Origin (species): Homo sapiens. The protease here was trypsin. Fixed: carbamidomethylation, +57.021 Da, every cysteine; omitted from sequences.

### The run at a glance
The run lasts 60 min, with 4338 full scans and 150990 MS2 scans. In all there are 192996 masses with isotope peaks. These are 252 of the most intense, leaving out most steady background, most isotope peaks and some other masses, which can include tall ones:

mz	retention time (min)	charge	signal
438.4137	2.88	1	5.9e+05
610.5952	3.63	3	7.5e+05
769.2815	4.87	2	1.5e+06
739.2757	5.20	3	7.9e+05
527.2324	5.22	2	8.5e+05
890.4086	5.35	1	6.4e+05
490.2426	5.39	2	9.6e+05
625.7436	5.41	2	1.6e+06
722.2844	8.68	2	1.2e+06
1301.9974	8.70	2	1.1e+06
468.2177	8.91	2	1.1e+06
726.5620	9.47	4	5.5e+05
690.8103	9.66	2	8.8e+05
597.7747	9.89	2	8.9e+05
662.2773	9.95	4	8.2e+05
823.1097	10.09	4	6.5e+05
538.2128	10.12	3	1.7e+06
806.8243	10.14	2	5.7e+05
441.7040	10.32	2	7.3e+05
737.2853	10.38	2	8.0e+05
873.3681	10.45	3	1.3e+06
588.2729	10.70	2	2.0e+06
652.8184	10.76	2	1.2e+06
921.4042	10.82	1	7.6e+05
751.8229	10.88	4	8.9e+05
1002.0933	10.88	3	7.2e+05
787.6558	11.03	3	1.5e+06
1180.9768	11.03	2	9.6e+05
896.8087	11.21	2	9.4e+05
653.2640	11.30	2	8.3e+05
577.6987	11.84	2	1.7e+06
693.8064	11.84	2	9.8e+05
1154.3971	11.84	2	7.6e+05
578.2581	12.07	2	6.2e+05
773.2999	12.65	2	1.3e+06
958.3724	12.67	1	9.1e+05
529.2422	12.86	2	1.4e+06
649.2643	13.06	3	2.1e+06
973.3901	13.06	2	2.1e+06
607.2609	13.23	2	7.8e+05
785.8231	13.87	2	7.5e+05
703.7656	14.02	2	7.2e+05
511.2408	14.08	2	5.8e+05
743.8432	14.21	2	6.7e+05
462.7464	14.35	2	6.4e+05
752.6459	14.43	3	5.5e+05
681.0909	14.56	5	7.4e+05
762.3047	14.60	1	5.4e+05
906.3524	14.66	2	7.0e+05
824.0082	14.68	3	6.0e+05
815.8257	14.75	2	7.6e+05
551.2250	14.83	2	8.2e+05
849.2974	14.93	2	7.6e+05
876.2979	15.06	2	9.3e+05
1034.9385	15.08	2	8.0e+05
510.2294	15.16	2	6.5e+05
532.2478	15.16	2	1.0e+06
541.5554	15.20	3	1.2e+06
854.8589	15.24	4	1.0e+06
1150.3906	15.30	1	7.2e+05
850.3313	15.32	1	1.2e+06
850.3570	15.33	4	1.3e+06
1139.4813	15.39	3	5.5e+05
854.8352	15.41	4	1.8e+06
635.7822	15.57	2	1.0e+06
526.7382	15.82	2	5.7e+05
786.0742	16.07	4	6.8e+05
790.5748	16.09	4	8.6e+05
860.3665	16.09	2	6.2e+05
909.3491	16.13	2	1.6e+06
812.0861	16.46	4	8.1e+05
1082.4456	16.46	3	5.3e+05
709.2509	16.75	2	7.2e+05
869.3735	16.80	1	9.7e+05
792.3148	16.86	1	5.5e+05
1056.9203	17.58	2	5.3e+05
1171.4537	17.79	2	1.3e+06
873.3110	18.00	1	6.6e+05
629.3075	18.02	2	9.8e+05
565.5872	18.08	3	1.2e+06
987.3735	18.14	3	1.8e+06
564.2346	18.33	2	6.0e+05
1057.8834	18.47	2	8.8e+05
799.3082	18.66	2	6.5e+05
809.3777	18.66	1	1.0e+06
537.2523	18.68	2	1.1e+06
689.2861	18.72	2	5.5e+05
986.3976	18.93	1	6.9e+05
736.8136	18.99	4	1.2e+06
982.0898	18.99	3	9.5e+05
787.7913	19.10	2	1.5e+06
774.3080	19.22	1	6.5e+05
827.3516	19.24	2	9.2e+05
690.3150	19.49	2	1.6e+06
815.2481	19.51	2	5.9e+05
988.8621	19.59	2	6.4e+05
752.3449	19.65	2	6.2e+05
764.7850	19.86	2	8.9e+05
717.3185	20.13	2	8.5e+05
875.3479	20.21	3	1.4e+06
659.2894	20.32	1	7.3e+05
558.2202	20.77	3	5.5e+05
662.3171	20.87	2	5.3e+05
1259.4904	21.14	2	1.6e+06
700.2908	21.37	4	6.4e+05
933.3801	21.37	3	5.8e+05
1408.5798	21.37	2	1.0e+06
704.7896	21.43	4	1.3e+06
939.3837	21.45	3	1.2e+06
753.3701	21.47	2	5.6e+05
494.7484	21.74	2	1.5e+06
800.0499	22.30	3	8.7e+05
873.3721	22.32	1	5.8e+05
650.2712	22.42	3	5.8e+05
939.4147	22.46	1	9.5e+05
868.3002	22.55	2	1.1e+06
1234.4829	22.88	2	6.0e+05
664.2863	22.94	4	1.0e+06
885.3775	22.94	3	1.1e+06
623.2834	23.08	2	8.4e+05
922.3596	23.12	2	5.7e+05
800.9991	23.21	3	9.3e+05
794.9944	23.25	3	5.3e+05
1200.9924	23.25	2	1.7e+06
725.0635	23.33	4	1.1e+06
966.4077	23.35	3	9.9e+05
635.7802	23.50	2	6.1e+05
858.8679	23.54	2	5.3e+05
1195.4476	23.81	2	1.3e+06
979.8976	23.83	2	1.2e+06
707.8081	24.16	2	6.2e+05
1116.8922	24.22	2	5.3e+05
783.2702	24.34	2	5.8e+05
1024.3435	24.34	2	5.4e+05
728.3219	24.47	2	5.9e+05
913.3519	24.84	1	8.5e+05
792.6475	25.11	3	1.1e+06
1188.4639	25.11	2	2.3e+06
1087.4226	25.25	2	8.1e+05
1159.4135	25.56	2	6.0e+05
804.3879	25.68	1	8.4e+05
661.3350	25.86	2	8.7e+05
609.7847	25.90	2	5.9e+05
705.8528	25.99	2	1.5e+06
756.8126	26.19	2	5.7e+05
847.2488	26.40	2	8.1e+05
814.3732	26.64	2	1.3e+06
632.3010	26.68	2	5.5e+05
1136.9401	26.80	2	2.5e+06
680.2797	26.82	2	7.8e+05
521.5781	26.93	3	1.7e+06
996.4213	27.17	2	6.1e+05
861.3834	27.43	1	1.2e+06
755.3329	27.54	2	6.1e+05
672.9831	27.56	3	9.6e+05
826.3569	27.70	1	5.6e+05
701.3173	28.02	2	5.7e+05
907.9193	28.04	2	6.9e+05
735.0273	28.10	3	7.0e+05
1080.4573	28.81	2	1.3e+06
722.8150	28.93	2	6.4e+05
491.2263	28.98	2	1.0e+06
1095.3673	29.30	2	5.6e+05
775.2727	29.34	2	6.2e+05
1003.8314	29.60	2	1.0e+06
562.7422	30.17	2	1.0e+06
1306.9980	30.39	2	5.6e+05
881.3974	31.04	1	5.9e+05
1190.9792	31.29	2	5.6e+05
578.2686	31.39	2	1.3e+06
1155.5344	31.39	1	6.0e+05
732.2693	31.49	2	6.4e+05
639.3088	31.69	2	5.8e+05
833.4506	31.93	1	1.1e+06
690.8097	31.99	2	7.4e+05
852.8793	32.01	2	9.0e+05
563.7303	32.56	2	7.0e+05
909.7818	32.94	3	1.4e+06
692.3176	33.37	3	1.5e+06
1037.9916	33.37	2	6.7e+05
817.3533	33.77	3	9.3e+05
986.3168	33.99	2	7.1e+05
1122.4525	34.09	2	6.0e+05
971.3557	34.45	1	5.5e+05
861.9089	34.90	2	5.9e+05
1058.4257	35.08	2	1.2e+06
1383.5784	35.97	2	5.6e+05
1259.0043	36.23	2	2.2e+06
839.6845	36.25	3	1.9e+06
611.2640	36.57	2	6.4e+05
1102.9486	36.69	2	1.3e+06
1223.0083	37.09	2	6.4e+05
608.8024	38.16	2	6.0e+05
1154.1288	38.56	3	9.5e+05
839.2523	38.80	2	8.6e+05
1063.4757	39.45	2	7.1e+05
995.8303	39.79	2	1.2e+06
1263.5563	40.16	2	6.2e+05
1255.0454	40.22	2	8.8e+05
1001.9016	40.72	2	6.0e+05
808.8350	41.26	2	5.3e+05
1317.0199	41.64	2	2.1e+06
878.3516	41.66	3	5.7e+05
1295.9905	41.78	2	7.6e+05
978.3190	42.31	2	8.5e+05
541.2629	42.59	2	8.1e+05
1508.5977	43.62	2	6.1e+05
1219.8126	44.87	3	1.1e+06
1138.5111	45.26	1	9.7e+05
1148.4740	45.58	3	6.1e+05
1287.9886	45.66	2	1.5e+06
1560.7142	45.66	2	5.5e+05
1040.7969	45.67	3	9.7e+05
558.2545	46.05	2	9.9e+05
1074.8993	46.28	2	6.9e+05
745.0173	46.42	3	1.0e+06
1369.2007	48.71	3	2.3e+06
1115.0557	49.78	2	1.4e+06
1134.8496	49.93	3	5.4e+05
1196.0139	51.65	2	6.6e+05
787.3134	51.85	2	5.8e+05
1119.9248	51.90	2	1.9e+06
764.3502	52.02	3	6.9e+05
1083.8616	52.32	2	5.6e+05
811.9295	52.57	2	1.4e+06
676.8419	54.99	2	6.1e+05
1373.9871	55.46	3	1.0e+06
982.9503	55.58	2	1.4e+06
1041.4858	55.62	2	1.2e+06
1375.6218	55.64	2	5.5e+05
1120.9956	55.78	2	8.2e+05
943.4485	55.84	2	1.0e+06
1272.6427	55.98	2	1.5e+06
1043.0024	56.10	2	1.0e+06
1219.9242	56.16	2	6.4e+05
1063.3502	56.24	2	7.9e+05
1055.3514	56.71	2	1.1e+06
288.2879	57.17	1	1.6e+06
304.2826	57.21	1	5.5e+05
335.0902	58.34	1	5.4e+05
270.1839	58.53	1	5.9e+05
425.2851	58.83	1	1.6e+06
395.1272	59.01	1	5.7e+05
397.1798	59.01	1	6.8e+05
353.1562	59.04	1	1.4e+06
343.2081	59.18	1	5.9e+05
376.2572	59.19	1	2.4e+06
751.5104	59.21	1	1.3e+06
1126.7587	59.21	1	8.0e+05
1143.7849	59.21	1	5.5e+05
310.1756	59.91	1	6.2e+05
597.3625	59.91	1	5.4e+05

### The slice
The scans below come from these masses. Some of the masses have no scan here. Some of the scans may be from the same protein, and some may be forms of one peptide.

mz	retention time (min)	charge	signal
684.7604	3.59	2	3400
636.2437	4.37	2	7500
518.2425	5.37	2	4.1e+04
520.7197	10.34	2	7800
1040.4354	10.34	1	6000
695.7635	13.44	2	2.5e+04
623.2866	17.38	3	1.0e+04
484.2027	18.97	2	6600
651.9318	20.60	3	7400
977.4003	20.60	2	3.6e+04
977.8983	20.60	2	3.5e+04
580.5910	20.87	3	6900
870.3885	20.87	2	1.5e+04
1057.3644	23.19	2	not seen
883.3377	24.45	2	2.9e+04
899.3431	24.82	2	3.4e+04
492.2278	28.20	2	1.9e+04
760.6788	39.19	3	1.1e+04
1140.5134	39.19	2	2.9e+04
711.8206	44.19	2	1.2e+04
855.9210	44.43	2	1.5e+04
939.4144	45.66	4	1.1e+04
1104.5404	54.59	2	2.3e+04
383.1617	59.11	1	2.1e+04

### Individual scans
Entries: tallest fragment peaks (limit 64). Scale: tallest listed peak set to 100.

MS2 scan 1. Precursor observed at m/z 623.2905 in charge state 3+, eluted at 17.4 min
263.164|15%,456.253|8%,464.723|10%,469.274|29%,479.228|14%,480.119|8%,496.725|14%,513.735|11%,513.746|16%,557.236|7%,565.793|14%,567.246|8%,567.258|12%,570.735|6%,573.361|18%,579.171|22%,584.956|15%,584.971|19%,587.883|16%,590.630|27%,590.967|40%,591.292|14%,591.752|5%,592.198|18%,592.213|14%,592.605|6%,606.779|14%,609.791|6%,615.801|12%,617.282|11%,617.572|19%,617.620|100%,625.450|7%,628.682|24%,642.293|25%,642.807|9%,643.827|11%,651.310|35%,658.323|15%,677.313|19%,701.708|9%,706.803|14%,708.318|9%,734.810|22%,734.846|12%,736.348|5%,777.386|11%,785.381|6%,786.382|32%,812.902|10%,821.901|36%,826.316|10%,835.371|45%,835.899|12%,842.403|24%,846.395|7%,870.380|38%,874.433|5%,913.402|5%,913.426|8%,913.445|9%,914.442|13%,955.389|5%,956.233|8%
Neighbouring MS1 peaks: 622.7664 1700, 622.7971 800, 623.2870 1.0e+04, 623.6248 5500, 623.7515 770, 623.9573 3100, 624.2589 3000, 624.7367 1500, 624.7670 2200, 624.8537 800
Match: KATVS[Phospho]PGPHAGEAEPPSR
P(correct): 0.90
Other candidates: KAT[Phospho]VSPGPHAGEAEPPSR - 0.05
Positional isomers that this scan does not fully resolve.
Fragment ions, assuming the first:
456.253  y4
469.274  b5-H3PO4
513.746  b10++
567.258  b5
590.630  p-H3PO4+++
590.967  p-H3PO4+++ M+1
606.779  b12++
617.282  p-H2O+++
617.620  p-NH3+++
642.293  b13++
642.807  y13-NH3++
651.310  y13++
706.803  b14++
734.810  y14++
785.381  y7
842.403  y8
870.380  y17++
913.445  y9

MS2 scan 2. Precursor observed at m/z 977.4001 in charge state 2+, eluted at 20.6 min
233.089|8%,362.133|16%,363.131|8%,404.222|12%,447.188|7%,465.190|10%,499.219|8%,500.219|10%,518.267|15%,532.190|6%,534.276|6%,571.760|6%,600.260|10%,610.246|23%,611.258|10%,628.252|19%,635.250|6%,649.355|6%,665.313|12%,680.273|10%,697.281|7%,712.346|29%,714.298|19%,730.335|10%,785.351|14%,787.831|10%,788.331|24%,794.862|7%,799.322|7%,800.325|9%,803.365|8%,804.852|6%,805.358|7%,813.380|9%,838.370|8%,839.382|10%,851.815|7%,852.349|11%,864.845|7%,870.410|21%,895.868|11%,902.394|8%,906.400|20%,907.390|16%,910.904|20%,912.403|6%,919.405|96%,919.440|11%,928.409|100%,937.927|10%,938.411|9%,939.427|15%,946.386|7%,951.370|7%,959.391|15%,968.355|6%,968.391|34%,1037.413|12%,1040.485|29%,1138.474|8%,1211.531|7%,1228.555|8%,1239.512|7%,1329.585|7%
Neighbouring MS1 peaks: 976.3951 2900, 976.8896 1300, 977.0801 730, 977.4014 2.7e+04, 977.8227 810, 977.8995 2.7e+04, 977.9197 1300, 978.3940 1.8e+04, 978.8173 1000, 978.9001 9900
Match: YSEFTSTTS[Phospho]GTGHNQTR
P(correct): 0.98
Fragment ions:
233.089  b2-H2O
362.133  b3-H2O
404.222  y3
518.267  y4
600.260  a5
610.246  b5-H2O
611.258  y11-H2O++
628.252  b5
665.313  y13-H3PO4++
697.281  b6-H2O
712.346  y6
714.298  y13++
787.831  y14++
803.365  y15-H3PO4++
813.380  y7
852.349  y15++
870.410  y8
895.868  y16++
928.409  p-H3PO4++
939.427  y9-H3PO4
968.391  p-H2O++
1037.413  y9
1040.485  y10-H3PO4
1138.474  y10
1228.555  y12-H3PO4
1239.512  y11

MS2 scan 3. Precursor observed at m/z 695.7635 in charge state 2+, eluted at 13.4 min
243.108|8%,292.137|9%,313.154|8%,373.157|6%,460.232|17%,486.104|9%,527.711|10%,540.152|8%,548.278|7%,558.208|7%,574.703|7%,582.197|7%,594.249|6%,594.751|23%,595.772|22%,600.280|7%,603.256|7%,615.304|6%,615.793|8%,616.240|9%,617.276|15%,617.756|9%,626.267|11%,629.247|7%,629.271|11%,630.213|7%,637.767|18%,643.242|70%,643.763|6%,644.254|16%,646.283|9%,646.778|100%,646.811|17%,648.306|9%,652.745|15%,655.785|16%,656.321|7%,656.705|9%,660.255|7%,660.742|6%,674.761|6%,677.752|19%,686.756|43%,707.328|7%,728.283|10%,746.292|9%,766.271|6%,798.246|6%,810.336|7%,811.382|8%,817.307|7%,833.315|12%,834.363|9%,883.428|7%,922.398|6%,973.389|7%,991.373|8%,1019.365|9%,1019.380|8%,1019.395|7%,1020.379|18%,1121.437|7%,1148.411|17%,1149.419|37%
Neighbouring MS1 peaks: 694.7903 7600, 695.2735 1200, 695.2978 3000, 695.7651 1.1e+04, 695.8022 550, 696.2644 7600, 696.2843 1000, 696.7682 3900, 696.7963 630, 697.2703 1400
Match: SRS[Phospho]FSSSAEEHS
P(correct): 0.55
Other candidates: S[Phospho]RSFSSSAEEHS - 0.45
Positional isomers that this scan does not fully resolve.
Fragment ions, assuming the first:
243.108  y2
460.232  b4-H3PO4
558.208  b4
594.249  b11-H3PO4++
603.256  y11-H3PO4++
643.242  b11++
646.778  p-H3PO4++
686.756  p-H2O++
728.283  y7-H2O
746.292  y7
833.315  y8
1019.380  b9
1148.411  b10

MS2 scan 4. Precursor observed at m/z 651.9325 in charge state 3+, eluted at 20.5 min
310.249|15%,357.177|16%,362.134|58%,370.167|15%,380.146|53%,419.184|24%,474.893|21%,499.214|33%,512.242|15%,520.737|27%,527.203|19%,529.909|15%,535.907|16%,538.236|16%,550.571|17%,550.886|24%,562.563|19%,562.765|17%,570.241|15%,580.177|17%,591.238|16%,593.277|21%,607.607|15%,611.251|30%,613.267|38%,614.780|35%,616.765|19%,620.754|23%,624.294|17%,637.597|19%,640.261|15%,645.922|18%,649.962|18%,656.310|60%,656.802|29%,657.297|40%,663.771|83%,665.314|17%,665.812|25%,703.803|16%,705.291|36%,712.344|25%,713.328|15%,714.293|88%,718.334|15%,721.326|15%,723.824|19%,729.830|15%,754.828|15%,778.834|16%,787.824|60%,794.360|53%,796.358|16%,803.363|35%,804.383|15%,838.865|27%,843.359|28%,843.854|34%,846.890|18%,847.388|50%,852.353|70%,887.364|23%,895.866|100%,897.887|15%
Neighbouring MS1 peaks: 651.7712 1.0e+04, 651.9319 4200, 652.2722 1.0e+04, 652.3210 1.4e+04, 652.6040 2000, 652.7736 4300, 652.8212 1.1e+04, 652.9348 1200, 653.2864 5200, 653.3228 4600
Match: YSEFTSTTS[Phospho]GTGHNQTR
P(correct): 0.35
Other candidates: YSEFTSTT[Phospho]SGTGHNQTR - 0.15; YSEFTSTTSGT[Phospho]GHNQTR - 0.15; YSEFTS[Phospho]TTSGTGHNQTR - 0.10
Positional isomers that this scan does not fully resolve.
Fragment ions, assuming the first:
362.134  b3-H2O
380.146  b3
499.214  a4
520.737  y10-H3PO4++
527.203  b4
611.251  y11-H2O++
614.780  y12-H3PO4++
645.922  p-H2O+++
663.771  y12++
665.314  y13-H3PO4++
665.812  y13-H3PO4++ M+1
705.291  y13-H2O++
712.344  y6
714.293  y13++
778.834  y14-H2O++
787.824  y14++
796.358  y7-NH3
803.363  y15-H3PO4++
843.359  y15-H2O++
843.854  y15-NH3++
846.890  y16-H3PO4++
852.353  y15++
887.364  y16-NH3++
895.866  y16++

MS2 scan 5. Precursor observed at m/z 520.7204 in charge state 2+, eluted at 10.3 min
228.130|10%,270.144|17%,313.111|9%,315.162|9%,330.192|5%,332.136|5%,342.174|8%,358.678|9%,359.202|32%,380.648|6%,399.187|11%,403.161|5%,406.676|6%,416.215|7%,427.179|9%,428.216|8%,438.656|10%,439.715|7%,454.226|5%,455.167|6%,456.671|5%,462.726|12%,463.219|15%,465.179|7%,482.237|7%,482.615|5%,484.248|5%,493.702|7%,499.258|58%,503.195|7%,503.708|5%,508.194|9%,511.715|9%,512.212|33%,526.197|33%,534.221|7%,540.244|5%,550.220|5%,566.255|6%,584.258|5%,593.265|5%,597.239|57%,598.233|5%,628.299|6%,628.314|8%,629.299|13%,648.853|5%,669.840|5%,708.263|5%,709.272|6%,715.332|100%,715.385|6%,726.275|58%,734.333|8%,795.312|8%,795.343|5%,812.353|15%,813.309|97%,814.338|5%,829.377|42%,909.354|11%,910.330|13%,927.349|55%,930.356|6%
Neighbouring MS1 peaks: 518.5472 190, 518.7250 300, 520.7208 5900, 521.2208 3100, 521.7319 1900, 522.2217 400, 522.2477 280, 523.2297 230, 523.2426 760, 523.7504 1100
Match: LNSEAS[Phospho]PSR
P(correct): 0.98
Fragment ions:
228.130  b2
315.162  b3
342.174  y3-NH3
359.202  y3
427.179  b4-NH3
428.216  y4-H3PO4
455.167  y8-H2O++
499.258  y5-H3PO4
508.194  y4-H2O
511.715  p-H2O++
512.212  p-NH3++
526.197  y4
584.258  b6-H3PO4
597.239  y5
628.299  y6-H3PO4
708.263  y6-H2O
715.332  y7-H3PO4
726.275  y6
813.309  y7
829.377  y8-H3PO4
910.330  y8-NH3
927.349  y8

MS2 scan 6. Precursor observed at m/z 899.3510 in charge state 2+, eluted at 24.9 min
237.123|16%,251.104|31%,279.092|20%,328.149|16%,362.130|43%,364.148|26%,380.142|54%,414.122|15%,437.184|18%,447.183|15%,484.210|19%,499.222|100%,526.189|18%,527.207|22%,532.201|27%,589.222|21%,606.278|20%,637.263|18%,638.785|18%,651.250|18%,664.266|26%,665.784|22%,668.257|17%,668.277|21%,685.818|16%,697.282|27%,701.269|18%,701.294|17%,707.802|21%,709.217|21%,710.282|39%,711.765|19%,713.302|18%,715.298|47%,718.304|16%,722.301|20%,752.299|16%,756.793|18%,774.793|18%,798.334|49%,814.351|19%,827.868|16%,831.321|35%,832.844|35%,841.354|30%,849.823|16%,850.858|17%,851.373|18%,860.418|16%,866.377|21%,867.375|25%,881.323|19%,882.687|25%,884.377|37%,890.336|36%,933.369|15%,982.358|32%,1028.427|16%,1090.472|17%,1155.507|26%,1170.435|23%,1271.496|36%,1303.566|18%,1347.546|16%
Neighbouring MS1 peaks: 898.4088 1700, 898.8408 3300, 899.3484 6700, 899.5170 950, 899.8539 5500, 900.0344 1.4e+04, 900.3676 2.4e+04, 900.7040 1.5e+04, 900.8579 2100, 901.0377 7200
Match: YSEFTSTTS[Phospho]GTGHNQT
P(correct): 0.50
Other candidates: YSEFTSTTSGT[Phospho]GHNQT - 0.30; YSEFTSTTSGTGHNQT[Phospho] - 0.10; YSEFTSTT[Phospho]SGTGHNQT - 0.05
Positional isomers that this scan does not fully resolve.
Fragment ions, assuming the first:
251.104  b2
362.130  b3-H2O
364.148  int(SEF)
380.142  b3
437.184  int(GHNQ)
499.222  y4
527.207  b4
697.282  b6-H2O
701.269  y13-NH3++
715.298  b6
798.334  b7-H2O
831.321  b15-NH3++
881.323  y8
884.377  y9-H3PO4
890.336  p-H2O++
982.358  y9
1170.435  y11
1271.496  y12

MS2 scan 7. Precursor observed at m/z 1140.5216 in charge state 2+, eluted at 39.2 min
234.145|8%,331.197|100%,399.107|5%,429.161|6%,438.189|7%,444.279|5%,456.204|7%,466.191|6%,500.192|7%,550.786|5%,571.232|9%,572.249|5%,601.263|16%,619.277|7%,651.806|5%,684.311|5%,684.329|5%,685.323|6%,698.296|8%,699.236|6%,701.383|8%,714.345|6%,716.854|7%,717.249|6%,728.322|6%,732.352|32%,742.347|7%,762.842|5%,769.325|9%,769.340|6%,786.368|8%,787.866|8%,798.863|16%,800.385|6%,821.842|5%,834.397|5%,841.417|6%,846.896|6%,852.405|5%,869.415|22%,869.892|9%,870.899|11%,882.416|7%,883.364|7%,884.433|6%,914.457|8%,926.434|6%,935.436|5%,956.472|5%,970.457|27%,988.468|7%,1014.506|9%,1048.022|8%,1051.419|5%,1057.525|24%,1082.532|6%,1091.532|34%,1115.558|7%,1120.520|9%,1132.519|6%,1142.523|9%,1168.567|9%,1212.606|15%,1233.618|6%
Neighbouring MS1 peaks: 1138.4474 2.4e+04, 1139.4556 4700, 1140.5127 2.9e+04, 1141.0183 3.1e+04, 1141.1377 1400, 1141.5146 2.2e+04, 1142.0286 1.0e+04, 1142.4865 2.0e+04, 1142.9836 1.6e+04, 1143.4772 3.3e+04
Match: S[Phospho]PSTTYLHTPTPSEDAAIPSK
P(correct): 0.90
Fragment ions:
234.145  y2
331.197  y3
429.161  int(PSED)
444.279  y4
456.204  b5-H3PO4
571.232  int(PSEDAA)
619.277  b6-H3PO4
699.236  b6-H2O
701.383  y7
716.854  y14-H2O++
717.249  b6
732.352  b7-H3PO4
798.863  b15-H3PO4++
869.415  b8-H3PO4
869.892  b17-H3PO4++
883.364  b16++
914.457  y17++
926.434  b18-H3PO4++
956.472  y18-NH3++
970.457  b9-H3PO4
1014.506  y10
1048.022  y20-H2O++
1091.532  p-H3PO4++
1115.558  y11
1168.567  b11-H3PO4
1212.606  y12

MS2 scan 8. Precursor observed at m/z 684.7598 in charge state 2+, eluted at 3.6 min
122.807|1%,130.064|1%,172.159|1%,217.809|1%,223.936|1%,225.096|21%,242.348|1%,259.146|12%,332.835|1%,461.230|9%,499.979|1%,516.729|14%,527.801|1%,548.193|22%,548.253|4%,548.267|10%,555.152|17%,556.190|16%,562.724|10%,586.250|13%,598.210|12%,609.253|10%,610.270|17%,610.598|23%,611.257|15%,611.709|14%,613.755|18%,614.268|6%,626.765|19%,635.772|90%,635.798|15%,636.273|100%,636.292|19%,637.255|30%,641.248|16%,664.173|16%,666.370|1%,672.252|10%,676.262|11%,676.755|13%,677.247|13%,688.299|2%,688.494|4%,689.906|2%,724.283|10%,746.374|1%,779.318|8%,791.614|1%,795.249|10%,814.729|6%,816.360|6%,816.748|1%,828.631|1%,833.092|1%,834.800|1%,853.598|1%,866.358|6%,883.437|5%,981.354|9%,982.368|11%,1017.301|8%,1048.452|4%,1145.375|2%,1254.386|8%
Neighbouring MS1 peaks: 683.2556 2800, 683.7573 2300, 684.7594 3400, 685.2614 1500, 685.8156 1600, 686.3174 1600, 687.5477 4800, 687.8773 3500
Match: SHYS[Phospho]HESGEQK
P(correct): 0.75
Other candidates: SHY[Phospho]SHESGEQK - 0.20
Positional isomers that this scan does not fully resolve.
Fragment ions, assuming the first:
225.096  b2
461.230  y4
548.267  y5
555.152  b4
562.724  b10-H3PO4++
611.709  b10++
635.772  p-H3PO4++
636.273  p-H3PO4++ M+1
641.248  y10++
676.262  p-NH3++
981.354  y8

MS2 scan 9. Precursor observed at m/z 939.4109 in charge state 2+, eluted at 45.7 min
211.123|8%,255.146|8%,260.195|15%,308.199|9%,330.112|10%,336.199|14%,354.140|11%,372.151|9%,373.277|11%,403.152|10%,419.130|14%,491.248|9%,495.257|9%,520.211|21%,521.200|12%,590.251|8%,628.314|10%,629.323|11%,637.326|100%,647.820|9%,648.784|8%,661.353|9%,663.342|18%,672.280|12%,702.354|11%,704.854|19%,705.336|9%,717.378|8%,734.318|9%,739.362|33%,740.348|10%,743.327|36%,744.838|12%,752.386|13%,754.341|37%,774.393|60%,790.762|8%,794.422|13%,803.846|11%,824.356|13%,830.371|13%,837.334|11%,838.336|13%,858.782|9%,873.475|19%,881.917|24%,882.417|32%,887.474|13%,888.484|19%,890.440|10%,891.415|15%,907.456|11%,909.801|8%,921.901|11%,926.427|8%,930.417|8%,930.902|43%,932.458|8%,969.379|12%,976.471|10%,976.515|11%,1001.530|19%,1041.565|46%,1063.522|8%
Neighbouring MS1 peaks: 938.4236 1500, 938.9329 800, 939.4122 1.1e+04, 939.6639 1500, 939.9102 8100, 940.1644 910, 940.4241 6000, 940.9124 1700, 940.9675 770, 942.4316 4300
Match: QQDPS[Phospho]PGSNLGGGDDLKL
P(correct): 0.85
Other candidates: QQDPSPGS[Phospho]NLGGGDDLKL - 0.05
Positional isomers that this scan does not fully resolve.
Fragment ions, assuming the first:
260.195  y2
354.140  b3-H2O
372.151  b3
373.277  y3
419.130  int(PS[Phospho]PG)
704.854  y15-H3PO4++
717.378  y7
744.838  y15-H2O++
774.393  y8
887.474  y9
890.440  p-H3PO4++
930.417  p-H2O++
930.902  p-NH3++
1001.530  y10

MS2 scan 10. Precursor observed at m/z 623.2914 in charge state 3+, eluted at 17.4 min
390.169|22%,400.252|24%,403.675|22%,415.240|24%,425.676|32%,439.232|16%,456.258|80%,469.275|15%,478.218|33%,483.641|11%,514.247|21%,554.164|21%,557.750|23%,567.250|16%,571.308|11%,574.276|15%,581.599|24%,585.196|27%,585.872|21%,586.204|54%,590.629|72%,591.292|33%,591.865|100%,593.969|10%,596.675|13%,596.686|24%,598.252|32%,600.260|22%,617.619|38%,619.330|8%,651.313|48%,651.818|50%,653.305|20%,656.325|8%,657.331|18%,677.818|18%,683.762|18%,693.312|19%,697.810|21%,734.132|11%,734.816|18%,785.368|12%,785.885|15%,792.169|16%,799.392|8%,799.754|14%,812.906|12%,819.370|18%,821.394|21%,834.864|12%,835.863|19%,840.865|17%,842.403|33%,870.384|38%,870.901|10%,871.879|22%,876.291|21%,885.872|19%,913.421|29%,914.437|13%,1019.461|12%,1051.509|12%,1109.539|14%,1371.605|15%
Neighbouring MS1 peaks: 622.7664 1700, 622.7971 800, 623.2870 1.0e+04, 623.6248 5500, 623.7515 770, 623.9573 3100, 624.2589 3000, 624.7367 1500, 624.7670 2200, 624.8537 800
Same precursor as scan 1 and at about the same time. Shared peaks include scan 1's b5, y4, y7, y8, y13++, y14++ and y17++.
Match: KATVS[Phospho]PGPHAGEAEPPSR
P(correct): 0.98
Fragment ions:
400.252  b4
439.232  y4-NH3
456.258  y4
469.275  b5-H3PO4
478.218  b9++
567.250  b5
574.276  y11++
590.629  p-H3PO4+++
598.252  b12-NH3++
617.619  p-NH3+++
651.313  y13++
651.818  y13++ M+1
656.325  y6
697.810  b14-H2O++
734.816  y14++
785.368  y7
785.885  y16-H3PO4++
821.394  y17-H3PO4++
834.864  y16++
842.403  y8
870.384  y17++
913.421  y9

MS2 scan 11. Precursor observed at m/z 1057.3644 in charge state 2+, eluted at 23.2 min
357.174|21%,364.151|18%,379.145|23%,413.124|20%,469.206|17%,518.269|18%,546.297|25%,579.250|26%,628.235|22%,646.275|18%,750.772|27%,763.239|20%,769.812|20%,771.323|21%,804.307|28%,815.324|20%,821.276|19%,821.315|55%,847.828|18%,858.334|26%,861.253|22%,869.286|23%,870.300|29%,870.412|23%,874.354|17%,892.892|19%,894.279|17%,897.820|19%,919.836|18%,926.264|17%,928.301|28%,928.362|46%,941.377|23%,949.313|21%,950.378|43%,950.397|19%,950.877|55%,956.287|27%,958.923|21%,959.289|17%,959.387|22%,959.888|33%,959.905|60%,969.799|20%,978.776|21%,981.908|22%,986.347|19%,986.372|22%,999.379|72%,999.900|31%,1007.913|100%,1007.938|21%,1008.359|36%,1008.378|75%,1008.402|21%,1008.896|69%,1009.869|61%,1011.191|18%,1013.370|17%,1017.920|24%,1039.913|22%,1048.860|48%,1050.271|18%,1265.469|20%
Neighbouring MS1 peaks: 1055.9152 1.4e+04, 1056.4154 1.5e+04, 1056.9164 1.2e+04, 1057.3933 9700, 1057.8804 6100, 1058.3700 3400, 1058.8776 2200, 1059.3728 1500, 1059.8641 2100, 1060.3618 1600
Match: unassigned

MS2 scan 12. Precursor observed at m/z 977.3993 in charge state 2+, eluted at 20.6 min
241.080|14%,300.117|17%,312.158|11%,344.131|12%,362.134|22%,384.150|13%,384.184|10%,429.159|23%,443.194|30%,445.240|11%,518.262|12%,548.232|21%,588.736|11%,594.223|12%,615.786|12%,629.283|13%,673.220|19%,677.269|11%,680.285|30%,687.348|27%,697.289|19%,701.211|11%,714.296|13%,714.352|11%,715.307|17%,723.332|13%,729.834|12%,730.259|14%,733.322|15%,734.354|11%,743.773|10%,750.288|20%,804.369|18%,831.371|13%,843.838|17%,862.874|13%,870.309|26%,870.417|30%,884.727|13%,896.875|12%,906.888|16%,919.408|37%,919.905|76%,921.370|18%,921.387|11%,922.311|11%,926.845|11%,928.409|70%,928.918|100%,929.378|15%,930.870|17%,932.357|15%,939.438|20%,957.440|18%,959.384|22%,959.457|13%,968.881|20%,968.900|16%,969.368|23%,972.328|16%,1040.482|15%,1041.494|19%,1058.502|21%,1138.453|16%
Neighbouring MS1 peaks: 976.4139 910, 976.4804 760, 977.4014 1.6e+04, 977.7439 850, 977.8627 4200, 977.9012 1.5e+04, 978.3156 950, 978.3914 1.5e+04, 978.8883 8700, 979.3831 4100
Match: YSEFTSTTS[Phospho]GTGHNQTR
P(correct): 0.45
Other candidates: YSEFTS[Phospho]TTSGTGHNQTR - 0.15; YSEFTSTT[Phospho]SGTGHNQTR - 0.15; YSEFTST[Phospho]TSGTGHNQTR - 0.05
Positional isomers that this scan does not fully resolve.
Fragment ions, assuming the first:
362.134  b3-H2O
518.262  y4
697.289  b6-H2O
714.296  y13++
715.307  b6
843.838  y15-NH3++
870.417  y8
928.409  p-H3PO4++
928.918  p-H3PO4++ M+1
939.438  y9-H3PO4
968.881  p-NH3++
1040.482  y10-H3PO4
1138.453  y10

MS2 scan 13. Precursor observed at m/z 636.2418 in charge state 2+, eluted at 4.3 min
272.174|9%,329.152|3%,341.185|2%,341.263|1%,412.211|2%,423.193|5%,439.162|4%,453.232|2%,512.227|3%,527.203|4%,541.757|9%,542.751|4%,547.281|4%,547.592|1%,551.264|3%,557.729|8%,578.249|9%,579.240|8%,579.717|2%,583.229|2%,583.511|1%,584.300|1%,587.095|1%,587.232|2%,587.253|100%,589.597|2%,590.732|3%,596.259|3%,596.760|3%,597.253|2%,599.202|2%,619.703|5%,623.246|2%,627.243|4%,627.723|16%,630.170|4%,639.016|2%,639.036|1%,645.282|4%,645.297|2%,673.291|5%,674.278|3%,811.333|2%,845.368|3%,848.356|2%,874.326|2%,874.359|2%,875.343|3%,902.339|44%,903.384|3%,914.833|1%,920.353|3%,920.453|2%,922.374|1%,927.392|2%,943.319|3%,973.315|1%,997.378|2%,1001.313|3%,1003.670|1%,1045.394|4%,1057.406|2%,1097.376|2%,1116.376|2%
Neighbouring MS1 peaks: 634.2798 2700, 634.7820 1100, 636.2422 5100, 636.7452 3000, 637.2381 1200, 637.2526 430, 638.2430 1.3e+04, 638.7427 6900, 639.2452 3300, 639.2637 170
Match: RGDSQECS[Phospho]PR
P(correct): 0.98
Fragment ions:
272.174  y2
329.152  b3
439.162  y3
587.253  p-H3PO4++
599.202  y4
627.243  p-H2O++
627.723  p-NH3++
645.297  a6
673.291  b6
845.368  y7-H3PO4
902.339  b8-H3PO4
943.319  y7
1097.376  b9

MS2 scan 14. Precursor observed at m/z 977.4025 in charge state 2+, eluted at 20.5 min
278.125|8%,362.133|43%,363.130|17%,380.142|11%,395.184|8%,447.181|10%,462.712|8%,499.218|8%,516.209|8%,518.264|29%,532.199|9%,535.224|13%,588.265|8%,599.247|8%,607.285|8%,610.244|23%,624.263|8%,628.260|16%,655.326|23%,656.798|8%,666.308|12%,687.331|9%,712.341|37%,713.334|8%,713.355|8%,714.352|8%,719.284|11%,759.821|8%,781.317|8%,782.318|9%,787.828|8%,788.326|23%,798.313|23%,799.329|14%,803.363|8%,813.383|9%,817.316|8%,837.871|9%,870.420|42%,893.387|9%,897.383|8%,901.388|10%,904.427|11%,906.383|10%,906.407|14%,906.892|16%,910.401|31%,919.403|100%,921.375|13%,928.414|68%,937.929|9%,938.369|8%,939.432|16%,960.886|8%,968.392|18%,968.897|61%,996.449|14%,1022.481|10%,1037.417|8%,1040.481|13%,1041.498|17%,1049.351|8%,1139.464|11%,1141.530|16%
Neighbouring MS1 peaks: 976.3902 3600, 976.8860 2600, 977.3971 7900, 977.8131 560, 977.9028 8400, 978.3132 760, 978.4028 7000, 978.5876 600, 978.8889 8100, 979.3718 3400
Same precursor as scan 2 and at about the same time. Recurring here: that scan's b5, y4, y6, y7, y8, y9 and y14++.
Match: YSEFTSTTS[Phospho]GTGHNQTR
P(correct): 0.98
Fragment ions:
362.133  b3-H2O
380.142  b3
518.264  y4
610.244  b5-H2O
628.260  b5
655.326  y5
712.341  y6
787.828  y14++
798.313  b7-H2O
803.363  y15-H3PO4++
813.383  y7
870.420  y8
928.414  p-H3PO4++
939.432  y9-H3PO4
968.392  p-H2O++
968.897  p-NH3++
1037.417  y9
1040.481  y10-H3PO4
1141.530  y11-H3PO4

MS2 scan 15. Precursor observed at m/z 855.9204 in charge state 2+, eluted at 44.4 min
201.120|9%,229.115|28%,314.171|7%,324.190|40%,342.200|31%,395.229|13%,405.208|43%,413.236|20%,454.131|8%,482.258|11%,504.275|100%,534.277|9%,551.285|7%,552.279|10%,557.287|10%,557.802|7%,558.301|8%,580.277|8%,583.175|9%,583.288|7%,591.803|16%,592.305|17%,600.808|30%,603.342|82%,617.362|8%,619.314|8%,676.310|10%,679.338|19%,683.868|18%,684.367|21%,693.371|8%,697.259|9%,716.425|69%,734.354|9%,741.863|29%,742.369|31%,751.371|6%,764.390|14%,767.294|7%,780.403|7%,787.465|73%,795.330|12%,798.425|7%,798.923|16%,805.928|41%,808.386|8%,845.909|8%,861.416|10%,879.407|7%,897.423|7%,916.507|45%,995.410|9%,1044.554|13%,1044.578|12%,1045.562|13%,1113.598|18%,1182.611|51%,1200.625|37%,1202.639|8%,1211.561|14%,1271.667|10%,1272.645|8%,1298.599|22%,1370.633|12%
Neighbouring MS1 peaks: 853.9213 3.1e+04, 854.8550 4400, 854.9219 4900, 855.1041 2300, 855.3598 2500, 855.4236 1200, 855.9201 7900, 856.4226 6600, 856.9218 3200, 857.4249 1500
Match: EVLASS[Phospho]QEALVVTER
P(correct): 0.99
Fragment ions:
201.120  a2
229.115  b2
314.171  int(EAL)
324.190  b3-H2O
342.200  b3
395.229  b4-H2O
405.208  y3
413.236  b4
454.131  int(ASS[Phospho]Q)
482.258  b5-H2O
504.275  y4
600.808  y11-H3PO4++
603.342  y5
676.310  y12-H2O++
716.425  y6
741.863  y13++
742.369  y13++ M+1
787.465  y7
795.330  b7
897.423  b9-H3PO4
916.507  y8
995.410  b9
1044.578  y9
1113.598  y10-H3PO4
1200.625  y11-H3PO4
1211.561  y10
1271.667  y12-H3PO4
1298.599  y11

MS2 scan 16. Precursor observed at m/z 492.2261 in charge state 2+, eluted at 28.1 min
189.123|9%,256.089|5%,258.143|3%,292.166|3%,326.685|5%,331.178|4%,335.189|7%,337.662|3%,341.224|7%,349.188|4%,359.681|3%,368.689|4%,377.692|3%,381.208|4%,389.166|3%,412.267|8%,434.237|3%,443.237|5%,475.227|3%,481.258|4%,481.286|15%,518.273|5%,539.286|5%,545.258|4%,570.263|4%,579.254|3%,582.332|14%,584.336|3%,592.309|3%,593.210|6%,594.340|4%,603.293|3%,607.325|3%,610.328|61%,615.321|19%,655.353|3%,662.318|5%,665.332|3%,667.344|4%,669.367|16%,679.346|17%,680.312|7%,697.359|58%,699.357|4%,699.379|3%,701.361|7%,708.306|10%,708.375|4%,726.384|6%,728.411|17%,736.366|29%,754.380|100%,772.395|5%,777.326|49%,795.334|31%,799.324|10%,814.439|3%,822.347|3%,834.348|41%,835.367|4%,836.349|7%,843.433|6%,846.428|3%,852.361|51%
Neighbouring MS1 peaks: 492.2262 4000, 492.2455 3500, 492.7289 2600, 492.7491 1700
Match: ALRAS[Phospho]ESGI
P(correct): 0.99
Fragment ions:
189.123  y2
258.143  y3-H2O
341.224  b3
349.188  b7-H3PO4++
377.692  b8-H3PO4++
389.166  b7-H2O++
412.267  b4
443.237  p-H3PO4++
481.286  b5-H3PO4
545.258  y6-H3PO4
579.254  b5
610.328  b6-H3PO4
680.312  a6
697.359  b7-H3PO4
701.361  y7-H3PO4
708.306  b6
754.380  b8-H3PO4
777.326  b7-H2O
795.334  b7
799.324  y7
814.439  y8-H3PO4
834.348  b8-H2O
852.361  b8

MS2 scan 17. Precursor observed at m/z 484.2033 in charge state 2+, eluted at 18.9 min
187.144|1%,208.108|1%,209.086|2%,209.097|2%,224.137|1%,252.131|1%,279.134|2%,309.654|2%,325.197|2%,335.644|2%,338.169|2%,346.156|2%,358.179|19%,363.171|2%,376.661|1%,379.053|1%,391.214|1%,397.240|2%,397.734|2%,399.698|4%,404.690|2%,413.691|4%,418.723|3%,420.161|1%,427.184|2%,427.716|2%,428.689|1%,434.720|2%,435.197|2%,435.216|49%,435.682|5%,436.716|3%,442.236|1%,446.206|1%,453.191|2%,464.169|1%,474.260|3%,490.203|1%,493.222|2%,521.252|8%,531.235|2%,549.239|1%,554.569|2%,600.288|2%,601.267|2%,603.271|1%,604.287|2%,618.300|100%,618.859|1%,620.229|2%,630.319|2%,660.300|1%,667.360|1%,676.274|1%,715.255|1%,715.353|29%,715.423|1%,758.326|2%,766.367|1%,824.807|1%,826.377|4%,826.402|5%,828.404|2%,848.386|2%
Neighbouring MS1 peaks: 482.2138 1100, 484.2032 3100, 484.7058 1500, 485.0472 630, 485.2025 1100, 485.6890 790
Match: AT[Phospho]PPSAMGR
P(correct): 0.98
Fragment ions:
209.097  y4-NH3++
252.131  b3-H3PO4
309.654  y6++
346.156  y3-NH3
358.179  y7++
399.698  y8-H3PO4++
435.216  p-H3PO4++
521.252  y5
600.288  y6-H2O
618.300  y6
715.353  y7

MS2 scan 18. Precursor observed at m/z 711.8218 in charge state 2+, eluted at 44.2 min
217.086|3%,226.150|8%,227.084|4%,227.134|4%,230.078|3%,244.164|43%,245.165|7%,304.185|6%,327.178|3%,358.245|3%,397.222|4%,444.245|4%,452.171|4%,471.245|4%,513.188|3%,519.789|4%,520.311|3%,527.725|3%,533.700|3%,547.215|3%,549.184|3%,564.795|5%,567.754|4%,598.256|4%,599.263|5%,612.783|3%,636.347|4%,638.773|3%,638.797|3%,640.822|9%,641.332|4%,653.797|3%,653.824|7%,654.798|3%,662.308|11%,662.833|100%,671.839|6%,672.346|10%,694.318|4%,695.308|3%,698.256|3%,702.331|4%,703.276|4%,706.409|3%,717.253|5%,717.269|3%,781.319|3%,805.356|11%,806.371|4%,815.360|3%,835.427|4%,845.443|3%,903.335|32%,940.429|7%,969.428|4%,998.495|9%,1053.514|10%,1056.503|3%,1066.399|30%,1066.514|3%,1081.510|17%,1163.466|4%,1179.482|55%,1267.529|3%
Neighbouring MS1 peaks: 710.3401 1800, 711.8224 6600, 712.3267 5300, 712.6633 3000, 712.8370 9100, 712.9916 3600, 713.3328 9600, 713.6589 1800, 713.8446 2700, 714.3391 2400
Match: RTS[Phospho]YEWYIPK
P(correct): 0.75
Other candidates: RT[Phospho]SYEWYIPK - 0.20
Positional isomers that this scan does not fully resolve.
Fragment ions, assuming the first:
244.164  y2
327.178  b3-H3PO4
452.171  b6++
520.311  y4
533.700  b7++
638.773  b9++
662.833  p-H3PO4++
717.253  b5
805.356  b6-H3PO4
835.427  y6
903.335  b6
998.495  y7
1066.399  b7
1081.510  b8-H3PO4
1179.482  b8

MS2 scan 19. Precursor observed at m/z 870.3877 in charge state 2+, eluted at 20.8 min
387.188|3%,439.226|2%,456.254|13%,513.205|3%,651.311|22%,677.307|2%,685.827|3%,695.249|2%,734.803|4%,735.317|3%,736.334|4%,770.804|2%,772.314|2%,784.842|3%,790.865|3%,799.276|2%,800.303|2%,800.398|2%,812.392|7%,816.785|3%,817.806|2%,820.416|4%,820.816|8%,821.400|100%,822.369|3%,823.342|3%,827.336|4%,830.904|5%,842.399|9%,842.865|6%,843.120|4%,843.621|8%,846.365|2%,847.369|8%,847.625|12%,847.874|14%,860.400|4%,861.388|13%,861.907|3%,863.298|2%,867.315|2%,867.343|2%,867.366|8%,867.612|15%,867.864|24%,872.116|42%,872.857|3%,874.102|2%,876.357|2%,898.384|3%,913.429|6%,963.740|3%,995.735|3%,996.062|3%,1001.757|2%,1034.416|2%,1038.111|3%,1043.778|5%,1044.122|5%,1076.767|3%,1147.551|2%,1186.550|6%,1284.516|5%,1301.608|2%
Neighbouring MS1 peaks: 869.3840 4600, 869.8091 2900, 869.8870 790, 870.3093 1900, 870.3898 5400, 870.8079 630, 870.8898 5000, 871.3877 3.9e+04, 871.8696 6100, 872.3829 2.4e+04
Against scan 1, the neutral mass is about 128.09 Da lighter. The peaks in common include scan 1's y4, y8, y9, y13++ and y14++.
Match: ATVS[Phospho]PGPHAGEAEPPSR
P(correct): 0.90
Fragment ions:
439.226  y4-NH3
456.254  y4
651.311  y13++
685.827  y14-H3PO4++
734.803  y14++
800.398  b9-H3PO4
821.400  p-H3PO4++
827.336  b8
842.399  y8
861.388  p-H2O++
898.384  b9
913.429  y9
1147.551  y11
1186.550  b13-H3PO4
1284.516  b13
1301.608  y13

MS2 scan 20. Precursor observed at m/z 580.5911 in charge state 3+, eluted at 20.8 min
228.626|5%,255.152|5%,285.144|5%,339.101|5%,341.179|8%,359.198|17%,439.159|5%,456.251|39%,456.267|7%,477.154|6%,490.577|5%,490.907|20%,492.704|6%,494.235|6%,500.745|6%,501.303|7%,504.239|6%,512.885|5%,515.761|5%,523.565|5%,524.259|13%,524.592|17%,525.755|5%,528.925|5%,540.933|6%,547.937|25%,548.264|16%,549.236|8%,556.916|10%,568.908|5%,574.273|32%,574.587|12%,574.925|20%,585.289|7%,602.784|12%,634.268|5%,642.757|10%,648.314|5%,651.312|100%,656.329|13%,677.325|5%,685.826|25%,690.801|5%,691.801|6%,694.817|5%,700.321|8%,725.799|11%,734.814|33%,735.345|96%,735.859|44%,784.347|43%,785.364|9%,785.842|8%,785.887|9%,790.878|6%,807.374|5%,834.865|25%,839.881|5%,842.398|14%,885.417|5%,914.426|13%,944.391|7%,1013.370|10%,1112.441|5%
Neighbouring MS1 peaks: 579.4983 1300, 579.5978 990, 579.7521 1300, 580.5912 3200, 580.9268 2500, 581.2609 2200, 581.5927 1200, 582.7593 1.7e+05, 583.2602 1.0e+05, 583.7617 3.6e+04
The same neutral mass as scan 19, in a different charge state and at about the same time. Recurring here: that scan's y4, y8, y13++ and y14++.
Match: ATVS[Phospho]PGPHAGEAEPPSR
P(correct): 0.99
Fragment ions:
228.626  y4++
341.179  b4-H3PO4
359.198  y3
439.159  b4
456.251  y4
525.755  y10++
547.937  p-H3PO4+++
556.916  y16+++
574.273  y11++
574.587  p-H2O+++
574.925  p-NH3+++
585.289  y5
602.784  y12++
642.757  b13++
651.312  y13++
656.329  y6
685.826  y14-H3PO4++
725.799  y14-H2O++
734.814  y14++
735.345  y15-H3PO4++
784.347  y15++
785.364  y7
785.887  y16-H3PO4++
834.865  y16++
842.398  y8

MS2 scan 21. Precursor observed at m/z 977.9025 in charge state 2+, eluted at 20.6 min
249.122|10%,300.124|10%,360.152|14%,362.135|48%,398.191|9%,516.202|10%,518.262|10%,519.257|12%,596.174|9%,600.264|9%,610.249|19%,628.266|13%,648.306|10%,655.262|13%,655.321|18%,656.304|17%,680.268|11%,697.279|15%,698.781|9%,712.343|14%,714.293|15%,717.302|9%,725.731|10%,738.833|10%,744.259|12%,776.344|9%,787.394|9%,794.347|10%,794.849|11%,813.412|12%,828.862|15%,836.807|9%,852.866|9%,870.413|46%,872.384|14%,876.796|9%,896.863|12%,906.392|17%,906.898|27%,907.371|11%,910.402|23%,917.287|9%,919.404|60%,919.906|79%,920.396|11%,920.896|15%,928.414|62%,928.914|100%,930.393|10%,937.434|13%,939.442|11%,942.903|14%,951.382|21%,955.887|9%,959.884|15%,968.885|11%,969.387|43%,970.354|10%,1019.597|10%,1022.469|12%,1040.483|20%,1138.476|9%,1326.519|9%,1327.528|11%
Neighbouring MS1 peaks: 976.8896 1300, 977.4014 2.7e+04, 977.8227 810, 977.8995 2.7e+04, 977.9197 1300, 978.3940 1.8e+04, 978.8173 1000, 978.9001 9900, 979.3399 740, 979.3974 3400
Match: YSEFTSTTS[Phospho]GTGHNQTR via the M+1 peak
P(correct): 0.90
Fragment ions:
362.135  b3-H2O
518.262  y4
600.264  a5
610.249  b5-H2O
628.266  b5
655.262  y12-NH3++
655.321  y5
697.279  b6-H2O
712.343  y6
714.293  y13++
738.833  y14-H3PO4++
813.412  y7
870.413  y8
928.414  p-H3PO4++
928.914  p-H3PO4++ M+1
939.442  y9-H3PO4
968.885  p-NH3++
969.387  p-NH3++ M+1
1040.483  y10-H3PO4
1138.476  y10
1326.519  y12
1327.528  y12 M+1

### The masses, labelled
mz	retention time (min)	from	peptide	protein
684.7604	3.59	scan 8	SHYS[Phospho]HESGEQK (site uncertain)	PER2
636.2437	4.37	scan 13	RGDSQECS[Phospho]PR	CHAF1A
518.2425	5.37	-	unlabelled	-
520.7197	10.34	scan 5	LNSEAS[Phospho]PSR	CHAF1A
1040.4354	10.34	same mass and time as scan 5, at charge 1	LNSEAS[Phospho]PSR	CHAF1A
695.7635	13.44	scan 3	SRS[Phospho]FSSSAEEHS (site uncertain)	SGTB
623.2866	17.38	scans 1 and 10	KATVS[Phospho]PGPHAGEAEPPSR	PER2
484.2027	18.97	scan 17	AT[Phospho]PPSAMGR	PER2
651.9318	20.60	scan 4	YSEFTSTTS[Phospho]GTGHNQTR (only a guess)	ADGRE5, if the peptide is right
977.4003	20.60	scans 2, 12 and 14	YSEFTSTTS[Phospho]GTGHNQTR	ADGRE5
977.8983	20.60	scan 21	YSEFTSTTS[Phospho]GTGHNQTR via the M+1 peak	ADGRE5
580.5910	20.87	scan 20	ATVS[Phospho]PGPHAGEAEPPSR	PER2
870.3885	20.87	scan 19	ATVS[Phospho]PGPHAGEAEPPSR	PER2
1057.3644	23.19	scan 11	unlabelled	-
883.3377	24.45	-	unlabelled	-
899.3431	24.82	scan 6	YSEFTSTTS[Phospho]GTGHNQT (site uncertain)	ADGRE5
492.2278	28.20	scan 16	ALRAS[Phospho]ESGI	ADGRE5
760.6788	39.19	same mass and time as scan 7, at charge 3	S[Phospho]PSTTYLHTPTPSEDAAIPSK	CHAF1A
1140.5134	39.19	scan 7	S[Phospho]PSTTYLHTPTPSEDAAIPSK	CHAF1A
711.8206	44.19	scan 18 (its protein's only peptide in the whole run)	RTS[Phospho]YEWYIPK (site uncertain)	TRAPPC11 (rests on one peptide)
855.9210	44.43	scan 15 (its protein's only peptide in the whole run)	EVLASS[Phospho]QEALVVTER	GREM2 (rests on one peptide)
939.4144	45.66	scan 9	QQDPS[Phospho]PGSNLGGGDDLKL (site uncertain)	CBFB
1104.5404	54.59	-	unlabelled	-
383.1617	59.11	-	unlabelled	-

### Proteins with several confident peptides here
- Scans 1, 8, 10, 17, 19 and 20: 4 peptides of Period circadian protein homolog 2 (PER2, O15055). These scans cover residues 527-537, 623-640 and 967-975 of its 1255 residues.
- Scans 2, 6, 14, 16 and 21: 3 peptides of Adhesion G protein-coupled receptor E5 (ADGRE5, P48960). These scans cover residues 810-835 of its 835 residues. Scans 4 and 12 may belong here too.
- Scans 5, 7 and 13: 3 peptides of Chromatin assembly factor 1 subunit A (CHAF1A, Q13111). These scans cover residues 136-144, 196-205 and 775-795 of its 956 residues.